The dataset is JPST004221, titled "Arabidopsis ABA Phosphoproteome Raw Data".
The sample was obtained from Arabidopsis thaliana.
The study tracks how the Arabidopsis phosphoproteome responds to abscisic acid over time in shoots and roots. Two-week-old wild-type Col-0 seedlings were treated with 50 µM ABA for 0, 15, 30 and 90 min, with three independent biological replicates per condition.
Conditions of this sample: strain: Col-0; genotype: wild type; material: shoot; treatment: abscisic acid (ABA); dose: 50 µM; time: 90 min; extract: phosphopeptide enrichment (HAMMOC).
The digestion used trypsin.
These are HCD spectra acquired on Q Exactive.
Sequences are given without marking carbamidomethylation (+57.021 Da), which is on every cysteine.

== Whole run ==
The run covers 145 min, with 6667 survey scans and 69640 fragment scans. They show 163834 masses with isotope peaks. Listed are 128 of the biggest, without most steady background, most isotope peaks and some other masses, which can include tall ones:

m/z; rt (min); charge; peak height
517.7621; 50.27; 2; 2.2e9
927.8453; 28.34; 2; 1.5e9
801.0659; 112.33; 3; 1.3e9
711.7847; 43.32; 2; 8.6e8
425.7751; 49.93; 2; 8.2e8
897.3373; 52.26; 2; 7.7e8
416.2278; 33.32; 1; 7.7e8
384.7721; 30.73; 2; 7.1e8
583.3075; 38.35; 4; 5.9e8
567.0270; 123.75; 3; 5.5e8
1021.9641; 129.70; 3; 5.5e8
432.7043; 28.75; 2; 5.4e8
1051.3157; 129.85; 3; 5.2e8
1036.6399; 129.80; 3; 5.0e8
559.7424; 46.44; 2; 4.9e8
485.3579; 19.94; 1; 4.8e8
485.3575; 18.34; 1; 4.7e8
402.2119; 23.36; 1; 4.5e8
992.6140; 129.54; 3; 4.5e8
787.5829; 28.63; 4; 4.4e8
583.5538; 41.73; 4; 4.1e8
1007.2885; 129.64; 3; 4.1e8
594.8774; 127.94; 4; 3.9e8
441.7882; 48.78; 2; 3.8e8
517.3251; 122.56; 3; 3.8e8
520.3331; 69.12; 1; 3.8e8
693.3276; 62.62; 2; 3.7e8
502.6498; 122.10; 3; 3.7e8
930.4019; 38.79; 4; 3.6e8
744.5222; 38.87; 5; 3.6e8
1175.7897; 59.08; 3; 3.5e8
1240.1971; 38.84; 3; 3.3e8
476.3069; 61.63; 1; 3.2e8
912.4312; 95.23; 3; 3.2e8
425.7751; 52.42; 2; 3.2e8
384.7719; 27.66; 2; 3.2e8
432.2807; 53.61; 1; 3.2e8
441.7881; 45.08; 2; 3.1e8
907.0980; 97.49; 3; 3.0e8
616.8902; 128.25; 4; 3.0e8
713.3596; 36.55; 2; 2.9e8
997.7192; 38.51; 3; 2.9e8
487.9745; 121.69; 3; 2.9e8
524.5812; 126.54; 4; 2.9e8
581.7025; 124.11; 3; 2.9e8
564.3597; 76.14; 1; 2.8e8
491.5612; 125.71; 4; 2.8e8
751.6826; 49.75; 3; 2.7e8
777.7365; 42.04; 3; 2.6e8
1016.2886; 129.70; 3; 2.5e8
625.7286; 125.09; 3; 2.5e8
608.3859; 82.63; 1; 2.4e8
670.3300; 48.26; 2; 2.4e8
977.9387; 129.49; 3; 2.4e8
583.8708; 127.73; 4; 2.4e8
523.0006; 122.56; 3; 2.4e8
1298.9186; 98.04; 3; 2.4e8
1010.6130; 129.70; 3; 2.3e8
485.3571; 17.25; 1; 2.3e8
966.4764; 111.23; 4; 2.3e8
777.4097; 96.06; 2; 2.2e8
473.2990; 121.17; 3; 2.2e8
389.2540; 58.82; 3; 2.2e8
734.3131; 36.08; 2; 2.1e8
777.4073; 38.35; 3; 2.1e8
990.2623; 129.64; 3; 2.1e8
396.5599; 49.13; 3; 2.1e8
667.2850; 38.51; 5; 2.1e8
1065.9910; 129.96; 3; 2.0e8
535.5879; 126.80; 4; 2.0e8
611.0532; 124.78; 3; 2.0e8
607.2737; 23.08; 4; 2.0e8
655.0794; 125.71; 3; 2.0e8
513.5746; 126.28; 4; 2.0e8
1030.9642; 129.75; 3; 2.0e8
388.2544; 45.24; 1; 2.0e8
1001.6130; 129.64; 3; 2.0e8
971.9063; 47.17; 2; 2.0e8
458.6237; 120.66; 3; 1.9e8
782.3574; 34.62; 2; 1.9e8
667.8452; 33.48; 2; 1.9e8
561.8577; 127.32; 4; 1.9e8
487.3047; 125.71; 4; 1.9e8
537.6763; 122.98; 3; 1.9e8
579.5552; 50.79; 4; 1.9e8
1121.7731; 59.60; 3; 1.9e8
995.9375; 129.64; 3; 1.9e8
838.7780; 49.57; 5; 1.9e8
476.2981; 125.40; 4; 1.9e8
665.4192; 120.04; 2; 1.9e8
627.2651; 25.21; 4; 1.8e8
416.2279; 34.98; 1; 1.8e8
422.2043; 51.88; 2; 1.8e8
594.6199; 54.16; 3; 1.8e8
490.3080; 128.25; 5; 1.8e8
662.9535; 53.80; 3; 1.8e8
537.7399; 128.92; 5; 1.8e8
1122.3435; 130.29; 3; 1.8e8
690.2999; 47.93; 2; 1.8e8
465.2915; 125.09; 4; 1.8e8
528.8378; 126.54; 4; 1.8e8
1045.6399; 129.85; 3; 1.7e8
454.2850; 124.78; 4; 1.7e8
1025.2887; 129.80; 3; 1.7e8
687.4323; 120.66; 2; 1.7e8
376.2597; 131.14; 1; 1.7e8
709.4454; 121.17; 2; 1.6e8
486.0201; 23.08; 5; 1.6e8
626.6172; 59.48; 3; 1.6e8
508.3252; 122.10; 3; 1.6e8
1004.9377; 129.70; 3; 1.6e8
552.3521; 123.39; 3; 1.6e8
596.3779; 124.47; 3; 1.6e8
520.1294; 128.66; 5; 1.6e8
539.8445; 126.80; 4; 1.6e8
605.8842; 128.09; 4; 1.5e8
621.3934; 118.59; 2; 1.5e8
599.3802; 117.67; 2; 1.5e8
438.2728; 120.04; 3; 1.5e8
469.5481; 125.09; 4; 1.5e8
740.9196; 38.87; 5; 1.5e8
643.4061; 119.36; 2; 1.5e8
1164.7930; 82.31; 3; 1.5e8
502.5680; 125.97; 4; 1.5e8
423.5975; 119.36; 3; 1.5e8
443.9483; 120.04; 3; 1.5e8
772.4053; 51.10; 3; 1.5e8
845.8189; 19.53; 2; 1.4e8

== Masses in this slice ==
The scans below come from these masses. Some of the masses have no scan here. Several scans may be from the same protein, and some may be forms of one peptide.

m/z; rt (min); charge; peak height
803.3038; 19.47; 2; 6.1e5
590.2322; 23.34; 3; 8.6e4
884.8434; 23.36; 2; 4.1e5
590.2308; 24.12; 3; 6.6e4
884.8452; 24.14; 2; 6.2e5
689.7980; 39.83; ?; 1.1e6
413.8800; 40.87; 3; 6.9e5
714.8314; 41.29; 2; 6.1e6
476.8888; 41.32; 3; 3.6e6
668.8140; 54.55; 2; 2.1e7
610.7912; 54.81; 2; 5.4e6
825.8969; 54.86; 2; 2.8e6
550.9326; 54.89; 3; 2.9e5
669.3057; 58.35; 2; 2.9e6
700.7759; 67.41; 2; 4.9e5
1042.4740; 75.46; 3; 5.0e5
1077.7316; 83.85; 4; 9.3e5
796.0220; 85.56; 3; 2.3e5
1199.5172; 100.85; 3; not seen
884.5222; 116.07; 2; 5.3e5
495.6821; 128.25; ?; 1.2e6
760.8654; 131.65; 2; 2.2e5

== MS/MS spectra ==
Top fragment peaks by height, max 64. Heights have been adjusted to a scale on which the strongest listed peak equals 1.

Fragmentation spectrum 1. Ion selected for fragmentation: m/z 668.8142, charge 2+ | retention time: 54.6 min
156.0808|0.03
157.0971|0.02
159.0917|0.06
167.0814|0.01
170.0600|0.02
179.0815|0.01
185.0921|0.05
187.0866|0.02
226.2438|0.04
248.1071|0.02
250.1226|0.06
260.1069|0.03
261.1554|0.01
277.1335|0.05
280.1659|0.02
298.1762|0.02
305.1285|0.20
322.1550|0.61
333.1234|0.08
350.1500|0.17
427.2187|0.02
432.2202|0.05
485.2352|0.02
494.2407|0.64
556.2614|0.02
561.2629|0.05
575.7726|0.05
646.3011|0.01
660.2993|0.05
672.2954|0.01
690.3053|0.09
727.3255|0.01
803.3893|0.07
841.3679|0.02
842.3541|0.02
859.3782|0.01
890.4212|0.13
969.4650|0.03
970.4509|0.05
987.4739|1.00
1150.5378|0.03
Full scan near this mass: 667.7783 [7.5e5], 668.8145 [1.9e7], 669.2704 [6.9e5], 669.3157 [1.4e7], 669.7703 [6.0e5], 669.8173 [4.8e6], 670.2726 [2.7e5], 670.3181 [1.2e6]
Sequence: WYPSIEEGNNK, probability 99%
From: UPF0603 protein At1g54780, chloroplastic (At1g54780, Q9ZVL6)
Annotation: y9 987.4739, y9^2 494.2407, a2 322.1550, b2 350.1500, y8 890.4212, y6 690.3053, y7 803.3893, Imm-W 159.0917, y5 561.2629, y9-NH3 970.4509, y4 432.2202, parent-NH3^2 660.2993, y10^2 575.7726, internal PS 185.0921, y10 1150.5378, y9-H2O 969.4650, internal PS-CO 157.0971, internal PSIE 427.2187, internal PSI-H2O 280.1659, internal PSIEE 556.2614, y9-H2O^2 485.2352, internal PSI 298.1762, y6-H2O 672.2954, internal PS-H2O 167.0814, y2 261.1554

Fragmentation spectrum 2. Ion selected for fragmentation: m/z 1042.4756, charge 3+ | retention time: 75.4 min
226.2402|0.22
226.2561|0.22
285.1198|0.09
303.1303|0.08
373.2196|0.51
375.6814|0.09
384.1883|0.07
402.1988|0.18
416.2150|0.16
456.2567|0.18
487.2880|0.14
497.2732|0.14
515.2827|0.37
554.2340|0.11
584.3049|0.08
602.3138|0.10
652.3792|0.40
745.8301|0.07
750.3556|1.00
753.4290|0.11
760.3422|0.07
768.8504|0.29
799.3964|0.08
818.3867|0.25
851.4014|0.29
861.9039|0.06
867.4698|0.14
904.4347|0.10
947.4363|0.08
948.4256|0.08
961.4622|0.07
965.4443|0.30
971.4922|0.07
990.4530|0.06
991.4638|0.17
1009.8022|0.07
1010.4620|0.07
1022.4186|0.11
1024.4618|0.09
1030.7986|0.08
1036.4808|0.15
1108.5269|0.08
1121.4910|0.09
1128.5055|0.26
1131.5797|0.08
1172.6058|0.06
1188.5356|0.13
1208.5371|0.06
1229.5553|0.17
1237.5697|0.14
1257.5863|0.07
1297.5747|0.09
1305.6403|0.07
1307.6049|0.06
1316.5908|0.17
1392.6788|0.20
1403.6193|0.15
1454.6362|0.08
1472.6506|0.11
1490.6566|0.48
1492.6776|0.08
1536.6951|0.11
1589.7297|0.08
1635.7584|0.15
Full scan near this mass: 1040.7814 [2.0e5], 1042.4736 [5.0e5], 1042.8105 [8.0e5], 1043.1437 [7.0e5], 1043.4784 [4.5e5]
Sequence: VSGSAISGGTSGFEGNQVSSSTYNTPVT[+79.9663]PTR, probability 99%
From: Uncharacterized protein (At3g52240, A0A384KC45)
Annotation: y6 750.3556, y3 373.2196, y13 1490.6566, y6-H3PO4 652.3792, b6 515.2827, y8 965.4443, y7 851.4014, y9 1128.5055, y13-H3PO4 1392.6788, b5 402.1988, y4-H3PO4 456.2567, y10 1229.5553, y11 1316.5908, y12 1403.6193, b18 1635.7584, a6 487.2880, y8-H3PO4 867.4698, b6-H2O 497.2732, b14 1237.5697, y4 554.2340, y7-H3PO4 753.4290, y13-H2O 1472.6506, b17 1536.6951, b11 904.4347, b7 602.3138, y6^2 375.6814, b7-H2O 584.3049, y14 1589.7297, internal SGSA 303.1303, b13 1108.5269, b10-H2O 799.3964, y8-NH3 948.4256, y10-H3PO4 1131.5797, y8-H2O 947.4363, b5-H2O 384.1883, y12-H3PO4 1305.6403, y13^2 745.8301, b12 961.4622

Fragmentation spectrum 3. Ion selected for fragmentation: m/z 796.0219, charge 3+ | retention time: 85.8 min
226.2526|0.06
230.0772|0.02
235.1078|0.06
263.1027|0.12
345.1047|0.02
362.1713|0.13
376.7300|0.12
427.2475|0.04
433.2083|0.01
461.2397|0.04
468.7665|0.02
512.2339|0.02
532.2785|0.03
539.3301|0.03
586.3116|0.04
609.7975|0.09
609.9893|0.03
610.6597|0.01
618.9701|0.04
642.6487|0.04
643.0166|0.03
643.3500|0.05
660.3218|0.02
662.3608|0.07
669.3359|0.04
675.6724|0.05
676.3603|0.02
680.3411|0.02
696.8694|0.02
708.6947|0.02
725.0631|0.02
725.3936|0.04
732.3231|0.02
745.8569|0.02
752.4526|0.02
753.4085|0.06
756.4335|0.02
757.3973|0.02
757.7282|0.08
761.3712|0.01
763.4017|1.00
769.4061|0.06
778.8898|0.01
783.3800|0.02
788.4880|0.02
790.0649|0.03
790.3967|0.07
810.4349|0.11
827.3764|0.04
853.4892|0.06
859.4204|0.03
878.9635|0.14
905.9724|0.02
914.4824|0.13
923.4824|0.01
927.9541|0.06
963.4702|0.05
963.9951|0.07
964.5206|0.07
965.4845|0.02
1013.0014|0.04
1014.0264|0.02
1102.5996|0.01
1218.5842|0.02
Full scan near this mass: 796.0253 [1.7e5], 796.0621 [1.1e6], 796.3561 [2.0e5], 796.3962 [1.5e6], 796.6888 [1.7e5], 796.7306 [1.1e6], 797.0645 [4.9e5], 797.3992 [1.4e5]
Sequence: NDDIM[+15.9949]NNSFTPST[+79.9663]PPLSAVNR, probability 85%; or NDDIM[+15.9949]NNSFTPS[+79.9663]TPPLSAVNR, probability 5%
From: F6N18.8 (Q9LPJ4)
Annotation (top candidate): y11^2 609.7975, y8 853.4892, y8^2 427.2475, y9-H3PO4^2 468.7665, y7 756.4335, y11 1218.5842, b2 230.0772, b3 345.1047, y12^2 660.3218

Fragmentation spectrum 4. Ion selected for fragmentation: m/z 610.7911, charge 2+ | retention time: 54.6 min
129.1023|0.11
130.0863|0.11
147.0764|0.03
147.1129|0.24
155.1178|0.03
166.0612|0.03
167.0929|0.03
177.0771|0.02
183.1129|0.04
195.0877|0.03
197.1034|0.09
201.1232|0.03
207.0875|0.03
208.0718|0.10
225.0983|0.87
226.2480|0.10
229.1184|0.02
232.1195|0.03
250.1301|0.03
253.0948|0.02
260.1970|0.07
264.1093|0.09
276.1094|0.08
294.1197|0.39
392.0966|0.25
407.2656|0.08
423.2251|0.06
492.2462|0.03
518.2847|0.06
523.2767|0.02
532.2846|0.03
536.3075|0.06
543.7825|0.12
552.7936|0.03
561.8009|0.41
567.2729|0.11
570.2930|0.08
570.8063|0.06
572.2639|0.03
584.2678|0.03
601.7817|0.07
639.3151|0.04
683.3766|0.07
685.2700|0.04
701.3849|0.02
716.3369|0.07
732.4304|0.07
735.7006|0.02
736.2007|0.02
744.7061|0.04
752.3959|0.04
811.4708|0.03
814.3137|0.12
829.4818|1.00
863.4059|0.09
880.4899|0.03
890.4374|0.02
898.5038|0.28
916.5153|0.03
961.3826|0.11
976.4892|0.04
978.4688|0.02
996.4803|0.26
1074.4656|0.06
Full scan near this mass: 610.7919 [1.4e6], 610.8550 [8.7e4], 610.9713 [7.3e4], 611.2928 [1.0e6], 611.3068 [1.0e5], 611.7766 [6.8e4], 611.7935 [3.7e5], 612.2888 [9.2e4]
Sequence: SHS[+79.9663]PPVEFIK, probability 99%
From: Serine/threonine-protein kinase ATG1b (ATG1B, F4JBP3)
Annotation: y7 829.4818, b2 225.0983, parent-H3PO4^2 561.8009, b3-H3PO4 294.1197, y8-H3PO4 898.5038, y8 996.4803, b3 392.0966, y1 147.1129, b7 814.3137, y1-H2O 129.1023, b8 961.3826, y9^2 567.2729, y1-NH3 130.0863, a2 197.1034, b8-H3PO4 863.4059, y3 407.2656, internal PPVEF 570.2930, internal PPVEFI 683.3766, y6 732.4304, y2 260.1970, b7-H3PO4 716.3369, parent-H2O^2 601.7817, b9 1074.4656, y9-H3PO4^2 518.2847, internal PPVE 423.2251, y4 536.3075, b6 685.2700, b9-H3PO4 976.4892, b2-H2O 207.0875, internal VE-CO 201.1232, y7-H2O 811.4708, y8-H2O 978.4688, internal VE 229.1184

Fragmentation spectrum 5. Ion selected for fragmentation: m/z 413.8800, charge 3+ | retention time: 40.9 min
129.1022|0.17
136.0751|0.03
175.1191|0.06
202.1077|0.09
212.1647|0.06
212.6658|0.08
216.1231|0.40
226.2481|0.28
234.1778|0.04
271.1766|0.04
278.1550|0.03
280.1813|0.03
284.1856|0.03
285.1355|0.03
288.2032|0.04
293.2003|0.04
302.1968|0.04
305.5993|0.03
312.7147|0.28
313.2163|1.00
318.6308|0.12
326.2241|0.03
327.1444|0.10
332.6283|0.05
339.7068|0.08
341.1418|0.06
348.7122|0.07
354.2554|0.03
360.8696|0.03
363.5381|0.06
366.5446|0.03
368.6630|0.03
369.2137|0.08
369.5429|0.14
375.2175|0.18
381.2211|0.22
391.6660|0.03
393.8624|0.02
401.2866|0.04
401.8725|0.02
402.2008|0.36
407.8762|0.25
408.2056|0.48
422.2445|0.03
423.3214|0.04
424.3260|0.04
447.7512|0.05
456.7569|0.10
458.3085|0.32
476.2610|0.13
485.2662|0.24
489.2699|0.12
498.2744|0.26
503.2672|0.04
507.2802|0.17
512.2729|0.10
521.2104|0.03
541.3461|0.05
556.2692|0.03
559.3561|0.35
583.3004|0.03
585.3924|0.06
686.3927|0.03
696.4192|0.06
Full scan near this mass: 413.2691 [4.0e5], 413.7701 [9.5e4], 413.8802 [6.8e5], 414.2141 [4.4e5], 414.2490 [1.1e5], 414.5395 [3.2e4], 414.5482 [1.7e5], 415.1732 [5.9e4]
Sequence: KTS[+79.9663]FHTGLLR, probability 85%; or KT[+79.9663]SFHTGLLR, probability 15%
From: NADPH:quinone oxidoreductase (NQR, Q9LK88)
Annotation (top candidate): parent-NH3^3 408.2056, y5 559.3561, y4 458.3085, parent-H2O^3 407.8762, parent-H3PO4^3 381.2211, y9-H3PO4^2 507.2802, y8-H3PO4^2 456.7569, y6-H2O^2 339.7068, y6^2 348.7122, y1 175.1191, b5^2 341.1418, y6 696.4192, b5-NH3^2 332.6283, y5-H2O 541.3461, y2 288.2032, y2-NH3 271.1766, y3 401.2866, y7^2 422.2445, y5^2 280.1813, y9^2 556.2692, b6^2 391.6660, b5-H3PO4 583.3004

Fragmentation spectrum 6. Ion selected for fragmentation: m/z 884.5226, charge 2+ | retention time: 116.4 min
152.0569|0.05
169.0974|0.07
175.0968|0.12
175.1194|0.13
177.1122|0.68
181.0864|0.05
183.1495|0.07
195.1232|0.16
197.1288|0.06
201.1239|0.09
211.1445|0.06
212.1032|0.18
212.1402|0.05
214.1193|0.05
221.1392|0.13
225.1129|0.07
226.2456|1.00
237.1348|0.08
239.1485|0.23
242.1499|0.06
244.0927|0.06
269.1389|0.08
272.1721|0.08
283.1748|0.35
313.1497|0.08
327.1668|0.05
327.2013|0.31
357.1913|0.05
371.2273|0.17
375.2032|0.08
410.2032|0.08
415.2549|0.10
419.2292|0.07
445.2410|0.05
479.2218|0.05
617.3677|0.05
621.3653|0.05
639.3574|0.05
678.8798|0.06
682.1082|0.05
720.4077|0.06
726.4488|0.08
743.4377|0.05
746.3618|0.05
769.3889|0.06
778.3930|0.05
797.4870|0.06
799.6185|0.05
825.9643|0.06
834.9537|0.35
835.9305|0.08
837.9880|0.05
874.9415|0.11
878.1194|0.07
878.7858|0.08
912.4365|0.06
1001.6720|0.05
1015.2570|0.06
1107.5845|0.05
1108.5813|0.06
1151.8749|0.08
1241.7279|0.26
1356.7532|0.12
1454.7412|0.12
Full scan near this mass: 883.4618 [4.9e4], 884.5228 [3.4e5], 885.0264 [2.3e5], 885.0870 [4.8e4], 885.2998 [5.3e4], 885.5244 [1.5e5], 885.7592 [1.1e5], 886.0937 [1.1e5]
Sequence: no reliable match

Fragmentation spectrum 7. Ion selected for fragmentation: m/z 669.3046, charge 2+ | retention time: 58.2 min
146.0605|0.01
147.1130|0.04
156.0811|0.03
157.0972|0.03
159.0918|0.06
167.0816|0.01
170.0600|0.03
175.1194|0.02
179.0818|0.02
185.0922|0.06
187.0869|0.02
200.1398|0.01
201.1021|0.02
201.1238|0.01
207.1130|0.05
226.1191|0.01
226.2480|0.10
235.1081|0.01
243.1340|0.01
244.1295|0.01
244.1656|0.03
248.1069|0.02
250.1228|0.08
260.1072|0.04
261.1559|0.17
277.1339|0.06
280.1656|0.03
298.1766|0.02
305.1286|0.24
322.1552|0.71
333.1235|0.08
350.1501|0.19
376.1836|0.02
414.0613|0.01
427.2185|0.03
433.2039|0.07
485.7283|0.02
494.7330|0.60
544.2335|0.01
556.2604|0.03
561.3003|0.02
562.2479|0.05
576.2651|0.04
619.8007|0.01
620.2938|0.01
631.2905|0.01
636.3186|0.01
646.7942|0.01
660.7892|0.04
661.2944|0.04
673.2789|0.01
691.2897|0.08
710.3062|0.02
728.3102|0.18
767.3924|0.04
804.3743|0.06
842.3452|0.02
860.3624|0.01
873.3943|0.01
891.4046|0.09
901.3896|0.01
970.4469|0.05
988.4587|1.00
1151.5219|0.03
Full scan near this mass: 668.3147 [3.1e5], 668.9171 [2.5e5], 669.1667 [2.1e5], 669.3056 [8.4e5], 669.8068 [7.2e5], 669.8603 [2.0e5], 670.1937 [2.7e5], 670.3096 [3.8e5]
Compared with scan 1, the neutral mass is about 0.98 Da heavier. The peaks in common include scan 1's b2 and y2. Shifted by that mass: that scan's y4 to 433.2039, y5 to 562.2479, y6 to 691.2897, y7 to 804.3743, y8 to 891.4046.
Sequence: WYPSIEEGN[+0.9840]NK, probability 98%
From: UPF0603 protein At1g54780, chloroplastic (At1g54780, Q9ZVL6)
Annotation: y9 988.4587, a2 322.1552, y9^2 494.7330, b2 350.1501, y2 261.1559, y8 891.4046, y6 691.2897, y4 433.2039, y7 804.3743, Imm-W 159.0918, internal PS 185.0922, y5 562.2479, y9-H2O 970.4469, parent-NH3^2 isotope 661.2944, y1 147.1130, parent-NH3^2 660.7892, y10^2 576.2651, y10 1151.5219, internal PSIE 427.2185, internal PSIEE 556.2604, internal PS-CO 157.0972, internal PSI-H2O 280.1656, y9-H2O^2 485.7283, internal PSI 298.1766, y3 376.1836, internal SI 201.1238, y5-H2O 544.2335, y6-H2O 673.2789, internal PS-H2O 167.0816, y2-NH3 244.1295, y8-H2O 873.3943, internal IE 243.1340

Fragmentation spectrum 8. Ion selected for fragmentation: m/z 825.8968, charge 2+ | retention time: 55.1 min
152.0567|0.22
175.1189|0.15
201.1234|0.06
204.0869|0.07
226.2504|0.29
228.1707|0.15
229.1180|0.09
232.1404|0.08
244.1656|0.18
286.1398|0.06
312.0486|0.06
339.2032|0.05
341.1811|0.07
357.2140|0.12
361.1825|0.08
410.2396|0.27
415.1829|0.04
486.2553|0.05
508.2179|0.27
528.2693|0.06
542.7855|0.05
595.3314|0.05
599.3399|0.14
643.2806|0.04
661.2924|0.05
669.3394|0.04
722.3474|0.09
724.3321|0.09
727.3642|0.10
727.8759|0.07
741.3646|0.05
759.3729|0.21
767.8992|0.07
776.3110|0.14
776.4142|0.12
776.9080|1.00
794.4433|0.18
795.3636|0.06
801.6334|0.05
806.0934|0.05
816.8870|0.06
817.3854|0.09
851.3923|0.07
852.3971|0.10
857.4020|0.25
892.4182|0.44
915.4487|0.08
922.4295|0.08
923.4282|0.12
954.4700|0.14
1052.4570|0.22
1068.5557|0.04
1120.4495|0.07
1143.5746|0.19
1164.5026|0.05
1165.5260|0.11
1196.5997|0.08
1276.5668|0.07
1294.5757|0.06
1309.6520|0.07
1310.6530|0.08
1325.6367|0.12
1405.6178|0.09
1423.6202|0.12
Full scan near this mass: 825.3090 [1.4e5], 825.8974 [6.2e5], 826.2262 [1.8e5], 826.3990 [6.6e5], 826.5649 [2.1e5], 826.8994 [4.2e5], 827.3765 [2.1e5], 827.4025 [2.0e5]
Sequence: VKEELCPSSLPS[+79.9663]PK, probability 99%
From: Transcription factor ICE1 (SCRM, Q9LSE2)
Annotation: parent-H3PO4^2 776.9080, y8 892.4182, y4-H3PO4 410.2396, y4 508.2179, y9 1052.4570, b6 759.3729, b10 1143.5746, y8-H3PO4 794.4433, y2 244.1656, b2 228.1707, b5 599.3399, y9-H3PO4 954.4700, b3 357.2140, y12 1423.6202, y12-H3PO4 1325.6367, y10 1165.5260, y13-H3PO4^2 727.3642, parent-NH3^2 817.3854, y12-H2O 1405.6178, y11-H3PO4 1196.5997, b12-H3PO4 isotope 1310.6530, b12-H3PO4 1309.6520, y11-H2O 1276.5668, parent-H2O^2 816.8870, internal SL 201.1234, y11 1294.5757, y7 795.3636, b4 486.2553, b6-H2O 741.3646, b3-H2O 339.2032

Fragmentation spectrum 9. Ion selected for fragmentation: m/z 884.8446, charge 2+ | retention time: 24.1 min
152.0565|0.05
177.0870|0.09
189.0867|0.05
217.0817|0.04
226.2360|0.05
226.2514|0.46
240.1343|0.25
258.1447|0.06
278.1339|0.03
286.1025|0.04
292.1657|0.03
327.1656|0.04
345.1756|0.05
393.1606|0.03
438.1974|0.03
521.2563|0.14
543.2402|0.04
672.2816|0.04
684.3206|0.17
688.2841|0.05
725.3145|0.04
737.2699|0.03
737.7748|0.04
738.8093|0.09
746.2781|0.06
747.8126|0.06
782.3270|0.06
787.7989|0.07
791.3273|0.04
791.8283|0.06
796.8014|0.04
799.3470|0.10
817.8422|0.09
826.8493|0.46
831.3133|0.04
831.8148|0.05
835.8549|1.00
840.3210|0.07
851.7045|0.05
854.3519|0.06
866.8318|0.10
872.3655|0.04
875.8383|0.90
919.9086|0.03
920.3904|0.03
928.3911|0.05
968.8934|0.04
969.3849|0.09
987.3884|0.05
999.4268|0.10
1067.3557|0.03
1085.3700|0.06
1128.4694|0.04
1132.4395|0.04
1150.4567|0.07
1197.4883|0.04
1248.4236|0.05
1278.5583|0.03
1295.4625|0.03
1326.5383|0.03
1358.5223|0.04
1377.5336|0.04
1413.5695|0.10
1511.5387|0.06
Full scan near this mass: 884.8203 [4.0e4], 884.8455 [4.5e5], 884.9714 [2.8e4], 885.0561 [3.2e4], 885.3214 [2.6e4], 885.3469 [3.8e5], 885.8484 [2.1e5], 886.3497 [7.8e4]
Sequence: EKSES[+79.9663]EAEDYKDTSA, probability 95%
From: BTB/POZ domain-containing protein At2g04740 (At2g04740, Q9SJ85)
Annotation: parent-H3PO4^2 835.8549, parent-H2O^2 875.8383, b2-H2O 240.1343, y6 684.3206, y5 521.2563, y9 999.4268, y13-H3PO4 1413.5695, y7 799.3470, y2 177.0870, b13-H2O^2 787.7989, b10-H3PO4 1150.4567, b14^2 840.3210, y13 1511.5387, b14-H3PO4^2 isotope 791.8283, b9 1085.3700, b2 258.1447, b12^2 746.2781, b13-H3PO4^2 747.8126, y7-NH3 782.3270, b9-H3PO4 987.3884, b3 345.1756, internal TS 189.0867, b14-NH3^2 831.8148, b10 1248.4236, y8 928.3911, y10 1128.4694, b14-H2O^2 831.3133, b8-H3PO4 872.3655, b14-H3PO4^2 791.3273, b5-H3PO4 543.2402, b6-H3PO4 672.2816, b3-H2O 327.1656, b12-NH3^2 737.7748, b11-H2O 1358.5223, y11-H3PO4 1197.4883, b13^2 796.8014, internal SE 217.0817, internal YK 292.1657, b12-H2O^2 737.2699, b9-H2O 1067.3557, y4 393.1606, b11-H3PO4 1278.5583, y3 278.1339, y11 1295.4625, y12-H3PO4 1326.5383

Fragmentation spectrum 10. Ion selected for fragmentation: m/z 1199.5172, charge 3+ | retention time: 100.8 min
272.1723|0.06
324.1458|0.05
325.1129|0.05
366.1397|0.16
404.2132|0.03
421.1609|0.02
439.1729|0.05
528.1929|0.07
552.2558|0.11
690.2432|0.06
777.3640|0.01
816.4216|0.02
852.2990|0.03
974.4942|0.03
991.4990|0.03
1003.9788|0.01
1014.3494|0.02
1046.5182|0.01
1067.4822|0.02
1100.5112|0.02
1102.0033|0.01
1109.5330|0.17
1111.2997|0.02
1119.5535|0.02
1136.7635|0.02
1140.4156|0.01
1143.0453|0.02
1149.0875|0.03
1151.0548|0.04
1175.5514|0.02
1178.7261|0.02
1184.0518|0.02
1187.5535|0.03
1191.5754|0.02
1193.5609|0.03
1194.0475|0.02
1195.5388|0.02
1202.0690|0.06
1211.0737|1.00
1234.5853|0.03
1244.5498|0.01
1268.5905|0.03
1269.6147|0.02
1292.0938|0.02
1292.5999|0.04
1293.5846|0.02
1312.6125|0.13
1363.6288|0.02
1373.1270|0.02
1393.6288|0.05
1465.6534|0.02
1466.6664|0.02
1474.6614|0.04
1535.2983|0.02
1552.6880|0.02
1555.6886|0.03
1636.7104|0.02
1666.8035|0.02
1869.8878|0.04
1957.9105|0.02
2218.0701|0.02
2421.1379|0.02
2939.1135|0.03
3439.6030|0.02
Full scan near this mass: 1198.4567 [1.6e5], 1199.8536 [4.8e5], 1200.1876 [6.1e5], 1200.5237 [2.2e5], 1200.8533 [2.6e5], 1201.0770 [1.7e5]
Sequence: unknown

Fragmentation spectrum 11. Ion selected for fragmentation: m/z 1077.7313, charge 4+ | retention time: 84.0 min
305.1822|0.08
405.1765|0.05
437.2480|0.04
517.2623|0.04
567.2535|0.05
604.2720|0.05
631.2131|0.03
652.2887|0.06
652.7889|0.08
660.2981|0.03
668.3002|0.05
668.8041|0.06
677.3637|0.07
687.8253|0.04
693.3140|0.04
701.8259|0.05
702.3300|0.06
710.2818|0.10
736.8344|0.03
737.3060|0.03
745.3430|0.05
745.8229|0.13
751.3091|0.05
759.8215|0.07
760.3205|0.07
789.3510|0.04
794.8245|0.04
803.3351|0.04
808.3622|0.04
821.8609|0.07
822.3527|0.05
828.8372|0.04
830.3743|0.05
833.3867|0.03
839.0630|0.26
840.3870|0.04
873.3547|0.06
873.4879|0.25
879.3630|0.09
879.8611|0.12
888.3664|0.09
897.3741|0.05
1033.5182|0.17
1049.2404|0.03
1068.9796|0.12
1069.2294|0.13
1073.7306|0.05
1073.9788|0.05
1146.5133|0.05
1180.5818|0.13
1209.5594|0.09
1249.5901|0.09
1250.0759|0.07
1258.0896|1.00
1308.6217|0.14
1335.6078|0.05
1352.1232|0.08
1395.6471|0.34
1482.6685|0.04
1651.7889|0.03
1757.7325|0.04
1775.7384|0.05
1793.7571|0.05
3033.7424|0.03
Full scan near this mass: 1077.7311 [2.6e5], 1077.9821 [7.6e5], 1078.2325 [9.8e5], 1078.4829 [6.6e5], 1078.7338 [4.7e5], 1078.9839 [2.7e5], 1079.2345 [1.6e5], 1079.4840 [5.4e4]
Sequence: S[+79.9663]TSFQNKPYDNGVSSTPPSTTHNESQQQFCPVCLVSAK, probability 35%; or STS[+79.9663]FQNKPYDNGVSSTPPSTTHNESQQQFCPVCLVSAK, probability 35%; or ST[+79.9663]SFQNKPYDNGVSSTPPSTTHNESQQQFCPVCLVSAK, probability 15%; or STSFQNKPY[+79.9663]DNGVSSTPPSTTHNESQQQFCPVCLVSAK, probability 5%
From: E3 ubiquitin-protein ligase RGLG5 (RGLG5, Q8LB88)
Annotation (top candidate): y22^2 1258.0896, y25^2 1395.6471, y22^3 839.0630, y8 873.4879, y9 1033.5182, y10 1180.5818, b12^2 710.2818, y22-NH3^2 1249.5901, b16-H2O^2 888.3664, y21^2 1209.5594, y24^2 1352.1232, y3 305.1822, b13^2 isotope 760.3205, b13^2 759.8215, y6 677.3637, b7 873.3547, b13-NH3^2 751.3091, b16-H2O 1775.7384, y19^3 745.3430, b16 1793.7571, b16^2 897.3741, b4-H3PO4 405.1765, b14-NH3^2 794.8245, b31-H2O^2 1757.7325, y8^2 437.2480, y9^2 517.2623, b14^2 803.3351, y14 1651.7889, b5 631.2131

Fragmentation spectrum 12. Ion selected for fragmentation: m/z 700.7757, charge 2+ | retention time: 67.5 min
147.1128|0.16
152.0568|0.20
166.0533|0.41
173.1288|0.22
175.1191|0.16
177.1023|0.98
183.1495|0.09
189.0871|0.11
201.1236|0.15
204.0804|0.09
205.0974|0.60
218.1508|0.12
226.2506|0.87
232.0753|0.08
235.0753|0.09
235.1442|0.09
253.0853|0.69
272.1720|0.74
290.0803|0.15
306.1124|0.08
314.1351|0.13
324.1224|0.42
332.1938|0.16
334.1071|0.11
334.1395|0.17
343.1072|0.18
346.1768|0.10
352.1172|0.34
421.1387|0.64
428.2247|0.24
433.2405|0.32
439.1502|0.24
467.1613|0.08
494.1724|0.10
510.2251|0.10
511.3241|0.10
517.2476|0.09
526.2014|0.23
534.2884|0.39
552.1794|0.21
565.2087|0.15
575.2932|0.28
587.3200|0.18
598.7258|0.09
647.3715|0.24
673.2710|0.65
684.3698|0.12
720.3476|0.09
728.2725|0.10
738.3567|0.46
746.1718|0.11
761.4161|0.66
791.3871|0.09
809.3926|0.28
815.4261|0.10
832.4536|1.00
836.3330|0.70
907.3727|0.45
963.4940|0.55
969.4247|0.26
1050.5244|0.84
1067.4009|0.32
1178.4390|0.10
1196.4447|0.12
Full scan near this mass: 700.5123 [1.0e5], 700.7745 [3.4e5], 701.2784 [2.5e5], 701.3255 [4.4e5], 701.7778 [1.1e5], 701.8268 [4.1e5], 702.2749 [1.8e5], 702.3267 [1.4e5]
Sequence: GFECAYFSS[+79.9663]PR, probability 80%; or GFECAYFS[+79.9663]SPR, probability 10%
From: Uncharacterized protein (At3g52240, A0A384KC45)
Annotation (top candidate): a2 177.1023, y2 272.1720, y6 836.3330, y5 673.2710, b2 205.0974, y6-H3PO4 738.3567, y7 907.3727, y8 1067.4009, y5-H3PO4 575.2932, y7-H3PO4 809.3926, y8-H3PO4 969.4247, y4-H3PO4 428.2247, y4 526.2014, b3 334.1395, y1 175.1191, b5 565.2087, y9 1196.4447, y9-H2O 1178.4390, b4 494.1724, b6 728.2725, y9^2 598.7258

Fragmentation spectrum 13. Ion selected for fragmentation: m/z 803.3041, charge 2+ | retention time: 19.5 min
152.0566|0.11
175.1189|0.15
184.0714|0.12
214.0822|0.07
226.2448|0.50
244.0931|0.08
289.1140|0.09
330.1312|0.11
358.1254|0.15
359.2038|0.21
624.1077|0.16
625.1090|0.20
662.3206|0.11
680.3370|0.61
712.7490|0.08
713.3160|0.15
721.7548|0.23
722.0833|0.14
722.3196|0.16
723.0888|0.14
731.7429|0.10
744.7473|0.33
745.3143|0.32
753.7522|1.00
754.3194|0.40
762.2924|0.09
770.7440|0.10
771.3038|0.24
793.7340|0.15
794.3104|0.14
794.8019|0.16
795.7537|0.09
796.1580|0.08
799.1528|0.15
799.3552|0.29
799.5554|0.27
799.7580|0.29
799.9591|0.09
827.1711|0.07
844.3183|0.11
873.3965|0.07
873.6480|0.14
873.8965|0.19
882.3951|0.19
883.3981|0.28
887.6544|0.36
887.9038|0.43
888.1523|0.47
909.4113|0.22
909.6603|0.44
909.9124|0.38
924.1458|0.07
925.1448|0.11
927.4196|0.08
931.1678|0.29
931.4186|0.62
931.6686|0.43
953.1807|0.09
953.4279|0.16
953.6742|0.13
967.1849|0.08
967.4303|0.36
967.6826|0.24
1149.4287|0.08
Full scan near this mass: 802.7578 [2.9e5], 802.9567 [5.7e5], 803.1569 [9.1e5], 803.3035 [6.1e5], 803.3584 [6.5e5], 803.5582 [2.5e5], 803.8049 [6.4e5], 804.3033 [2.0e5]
Sequence: TM[+15.9949]NDFHS[+79.9663]SGSSPSR, probability 50%; or TM[+15.9949]NDFHSS[+79.9663]GSSPSR, probability 20%; or TM[+15.9949]NDFHSSGSS[+79.9663]PSR, probability 15%; or TM[+15.9949]NDFHSSGS[+79.9663]SPSR, probability 5%
From: Serine/threonine-protein kinase ATG1b (ATG1B, F4JBP3)
Annotation (top candidate): parent-H3PO4^2 754.3194, y9-H3PO4 883.3981, parent-CH4SO^2 771.3038, y3 359.2038, parent-NH3^2 794.8019, y1 175.1189, parent-H2O^2 794.3104, y8 844.3183, b6 762.2924, b11-H3PO4 1149.4287

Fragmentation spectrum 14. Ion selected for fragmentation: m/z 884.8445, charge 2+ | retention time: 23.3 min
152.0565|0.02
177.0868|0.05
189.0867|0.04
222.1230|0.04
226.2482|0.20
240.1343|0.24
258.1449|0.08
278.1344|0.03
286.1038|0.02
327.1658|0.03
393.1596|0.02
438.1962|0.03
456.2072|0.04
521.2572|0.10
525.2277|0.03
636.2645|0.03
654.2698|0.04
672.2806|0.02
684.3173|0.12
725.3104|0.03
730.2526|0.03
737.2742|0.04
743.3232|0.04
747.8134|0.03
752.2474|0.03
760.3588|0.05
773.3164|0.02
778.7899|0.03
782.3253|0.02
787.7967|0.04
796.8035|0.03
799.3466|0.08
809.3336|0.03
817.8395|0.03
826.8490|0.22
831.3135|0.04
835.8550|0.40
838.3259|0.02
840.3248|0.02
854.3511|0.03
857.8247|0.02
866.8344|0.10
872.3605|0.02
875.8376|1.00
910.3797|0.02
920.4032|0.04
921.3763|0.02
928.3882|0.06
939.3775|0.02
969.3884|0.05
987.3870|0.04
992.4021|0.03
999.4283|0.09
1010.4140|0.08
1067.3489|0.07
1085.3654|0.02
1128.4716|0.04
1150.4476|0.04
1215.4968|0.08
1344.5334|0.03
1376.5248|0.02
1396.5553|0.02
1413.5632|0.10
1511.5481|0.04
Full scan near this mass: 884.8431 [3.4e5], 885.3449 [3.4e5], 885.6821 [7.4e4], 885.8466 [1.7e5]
The same precursor as scan 9. A modification may sit on another residue here, which would move the fragments between the two sites. Recurring here: scan 9's y4, y5, y6, y7, y8, y9, y10 and y13.
Sequence: EKS[+79.9663]ESEAEDYKDTSA, probability 98%
From: BTB/POZ domain-containing protein At2g04740 (At2g04740, Q9SJ85)
Annotation: parent-H2O^2 875.8376, parent-H3PO4^2 835.8550, b2-H2O 240.1343, y6 684.3173, y13-H3PO4 1413.5632, y5 521.2572, y9 999.4283, y7 799.3466, b2 258.1449, y11 1215.4968, b9-H2O 1067.3489, y8 928.3882, y2 177.0868, internal TS 189.0867, b13-H2O^2 787.7967, b7-H3PO4 743.3232, b4-H3PO4 456.2072, b9-H3PO4 987.3870, y10 1128.4716, b12-H2O^2 737.2742, y13 1511.5481, b14-H2O^2 831.3135, b10-H3PO4 1150.4476, y3 278.1344, b3-H3PO4 327.1658, b13-H3PO4^2 747.8134, b6-H2O 752.2474, b13^2 796.8035, y12 1344.5334, b8-H3PO4 872.3605, y7-NH3 782.3253, b6-H3PO4 672.2806, y8-H2O 910.3797, b9 1085.3654, b11 1376.5248, b14^2 840.3248, y4 393.1596

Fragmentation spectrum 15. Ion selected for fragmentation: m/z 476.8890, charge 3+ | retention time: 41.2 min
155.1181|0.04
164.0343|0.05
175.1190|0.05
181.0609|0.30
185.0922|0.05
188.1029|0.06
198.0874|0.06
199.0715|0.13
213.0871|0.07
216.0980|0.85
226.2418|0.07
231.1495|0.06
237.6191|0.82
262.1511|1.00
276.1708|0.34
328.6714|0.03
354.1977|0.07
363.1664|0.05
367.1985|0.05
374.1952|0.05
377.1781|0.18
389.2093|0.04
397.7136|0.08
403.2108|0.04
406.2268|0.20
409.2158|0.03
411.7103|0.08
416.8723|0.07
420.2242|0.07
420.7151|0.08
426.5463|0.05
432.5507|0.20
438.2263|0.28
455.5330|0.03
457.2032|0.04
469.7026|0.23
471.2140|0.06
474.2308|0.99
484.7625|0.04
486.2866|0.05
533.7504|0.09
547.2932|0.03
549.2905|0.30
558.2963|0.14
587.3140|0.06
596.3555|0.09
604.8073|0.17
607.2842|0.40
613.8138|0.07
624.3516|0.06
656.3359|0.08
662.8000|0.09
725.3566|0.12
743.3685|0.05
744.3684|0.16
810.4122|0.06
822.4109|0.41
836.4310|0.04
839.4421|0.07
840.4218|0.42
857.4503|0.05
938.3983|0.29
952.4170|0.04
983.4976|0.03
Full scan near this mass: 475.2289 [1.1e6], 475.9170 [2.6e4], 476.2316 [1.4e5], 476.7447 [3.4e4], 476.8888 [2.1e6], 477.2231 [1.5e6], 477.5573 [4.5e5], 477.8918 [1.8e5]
Sequence: SQFKPSS[+79.9663]LPDSR, probability 85%; or SQFKPS[+79.9663]SLPDSR, probability 15%
From: Serine/threonine-protein kinase ATG1b (ATG1B, F4JBP3)
Annotation (top candidate): y2 262.1511, y4 474.2308, b2 216.0980, y4^2 237.6191, y8-H3PO4 840.4218, y10^2 607.2842, internal FK 276.1708, y8 938.3983, y8^2 469.7026, y3 377.1781, b7-H3PO4 744.3684, y10-H3PO4^2 558.2963, b2-NH3 199.0715, y9^2 533.7504, y11-NH3^2 662.8000, y8-H3PO4^2 420.7151, y6-H3PO4 656.3359, internal PD 213.0871, a2 188.1029, parent-NH3^3 471.2140, y5 587.3140, b2-H2O 198.0874, b3 363.1664, internal PS 185.0922, y7-H3PO4 743.3685, b8-H3PO4 857.4503, y1 175.1190, y9-H3PO4^2 484.7625, y4-NH3 457.2032, y6-H3PO4^2 328.6714

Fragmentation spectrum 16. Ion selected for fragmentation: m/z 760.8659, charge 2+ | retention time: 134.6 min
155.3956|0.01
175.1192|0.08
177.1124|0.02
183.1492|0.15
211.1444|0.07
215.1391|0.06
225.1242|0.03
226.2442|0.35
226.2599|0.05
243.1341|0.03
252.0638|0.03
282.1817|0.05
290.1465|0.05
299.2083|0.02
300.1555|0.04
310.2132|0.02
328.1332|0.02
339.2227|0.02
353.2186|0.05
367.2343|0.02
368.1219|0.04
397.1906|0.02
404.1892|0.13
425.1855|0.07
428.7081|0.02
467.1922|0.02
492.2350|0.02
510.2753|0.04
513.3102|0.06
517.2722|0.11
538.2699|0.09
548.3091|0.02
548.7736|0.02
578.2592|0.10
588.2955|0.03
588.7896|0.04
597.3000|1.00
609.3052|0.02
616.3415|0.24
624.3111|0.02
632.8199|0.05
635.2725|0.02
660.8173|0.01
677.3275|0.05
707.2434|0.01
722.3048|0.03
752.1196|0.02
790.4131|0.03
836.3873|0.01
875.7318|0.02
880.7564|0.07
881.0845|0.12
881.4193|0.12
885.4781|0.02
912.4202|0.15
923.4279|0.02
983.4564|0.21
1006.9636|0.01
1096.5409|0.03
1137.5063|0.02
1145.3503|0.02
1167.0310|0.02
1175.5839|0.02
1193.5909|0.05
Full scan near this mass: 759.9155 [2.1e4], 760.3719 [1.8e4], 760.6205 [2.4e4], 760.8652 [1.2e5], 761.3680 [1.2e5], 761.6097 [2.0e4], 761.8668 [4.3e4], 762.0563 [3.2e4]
Sequence: LS[+79.9663]NVVFRSIPT[+79.9663]K, probability 40%; or LSNVVFRS[+79.9663]IPT[+79.9663]K, probability 10%
From: Uncharacterized protein (C24_LOCUS5272, A0A5S9WPC6), if the peptide is right
Annotation (top candidate): b10^2 597.3000, b8 983.4564, b10 1193.5909, b10-NH3^2 588.7896, b10-H2O^2 588.2955, b9 1096.5409, b9^2 548.7736, b8^2 492.2350, b10-H3PO4^2 548.3091, b8-H3PO4 885.4781, b10-H2O 1175.5839

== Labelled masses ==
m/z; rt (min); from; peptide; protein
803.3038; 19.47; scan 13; TM[+15.9949]NDFHS[+79.9663]SGSSPSR (site uncertain); ATG1B
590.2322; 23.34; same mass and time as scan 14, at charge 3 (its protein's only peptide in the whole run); EKS[+79.9663]ESEAEDYKDTSA; At2g04740 (rests on one peptide)
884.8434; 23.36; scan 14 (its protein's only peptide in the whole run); EKS[+79.9663]ESEAEDYKDTSA; At2g04740 (rests on one peptide)
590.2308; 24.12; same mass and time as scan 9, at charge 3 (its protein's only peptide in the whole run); EKSES[+79.9663]EAEDYKDTSA; At2g04740 (rests on one peptide)
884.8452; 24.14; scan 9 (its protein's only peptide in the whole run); EKSES[+79.9663]EAEDYKDTSA; At2g04740 (rests on one peptide)
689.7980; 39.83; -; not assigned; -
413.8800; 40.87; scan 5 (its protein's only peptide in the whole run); KTS[+79.9663]FHTGLLR (site uncertain); NQR (rests on one peptide)
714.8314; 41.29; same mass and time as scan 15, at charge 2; SQFKPSS[+79.9663]LPDSR (site uncertain); ATG1B
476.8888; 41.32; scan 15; SQFKPSS[+79.9663]LPDSR (site uncertain); ATG1B
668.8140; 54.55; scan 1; WYPSIEEGNNK; At1g54780
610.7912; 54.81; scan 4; SHS[+79.9663]PPVEFIK; ATG1B
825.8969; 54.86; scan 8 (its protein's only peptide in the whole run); VKEELCPSSLPS[+79.9663]PK; SCRM (rests on one peptide)
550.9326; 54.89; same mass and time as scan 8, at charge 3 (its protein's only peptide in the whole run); VKEELCPSSLPS[+79.9663]PK; SCRM (rests on one peptide)
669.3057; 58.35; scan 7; WYPSIEEGN[+0.9840]NK; At1g54780
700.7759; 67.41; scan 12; GFECAYFSS[+79.9663]PR (site uncertain); Uncharacterized protein (A0A384KC45)
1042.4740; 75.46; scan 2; VSGSAISGGTSGFEGNQVSSSTYNTPVT[+79.9663]PTR; Uncharacterized protein (A0A384KC45)
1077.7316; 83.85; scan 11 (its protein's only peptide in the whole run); S[+79.9663]TSFQNKPYDNGVSSTPPSTTHNESQQQFCPVCLVSAK (site uncertain); RGLG5 (rests on one peptide)
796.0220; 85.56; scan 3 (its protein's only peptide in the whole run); NDDIM[+15.9949]NNSFTPST[+79.9663]PPLSAVNR (site uncertain); F6N18.8 (Q9LPJ4) (rests on one peptide)
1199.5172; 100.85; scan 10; not assigned; -
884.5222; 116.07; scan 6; not assigned; -
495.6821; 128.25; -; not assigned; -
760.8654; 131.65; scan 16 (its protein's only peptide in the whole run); LS[+79.9663]NVVFRSIPT[+79.9663]K (only a guess); Uncharacterized protein (A0A5S9WPC6), if the peptide is right (rests on one peptide)

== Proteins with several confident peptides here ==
- Scans 2 and 12: 2 peptides of Uncharacterized protein (At3g52240, A0A384KC45). These scans cover residues 139-149 and 611-641 of its 680 residues.
- Scans 4, 13 and 15: 3 peptides of Serine/threonine-protein kinase ATG1b (ATG1B, F4JBP3). These scans cover residues 294-307, 392-403 and 448-457 of its 711 residues.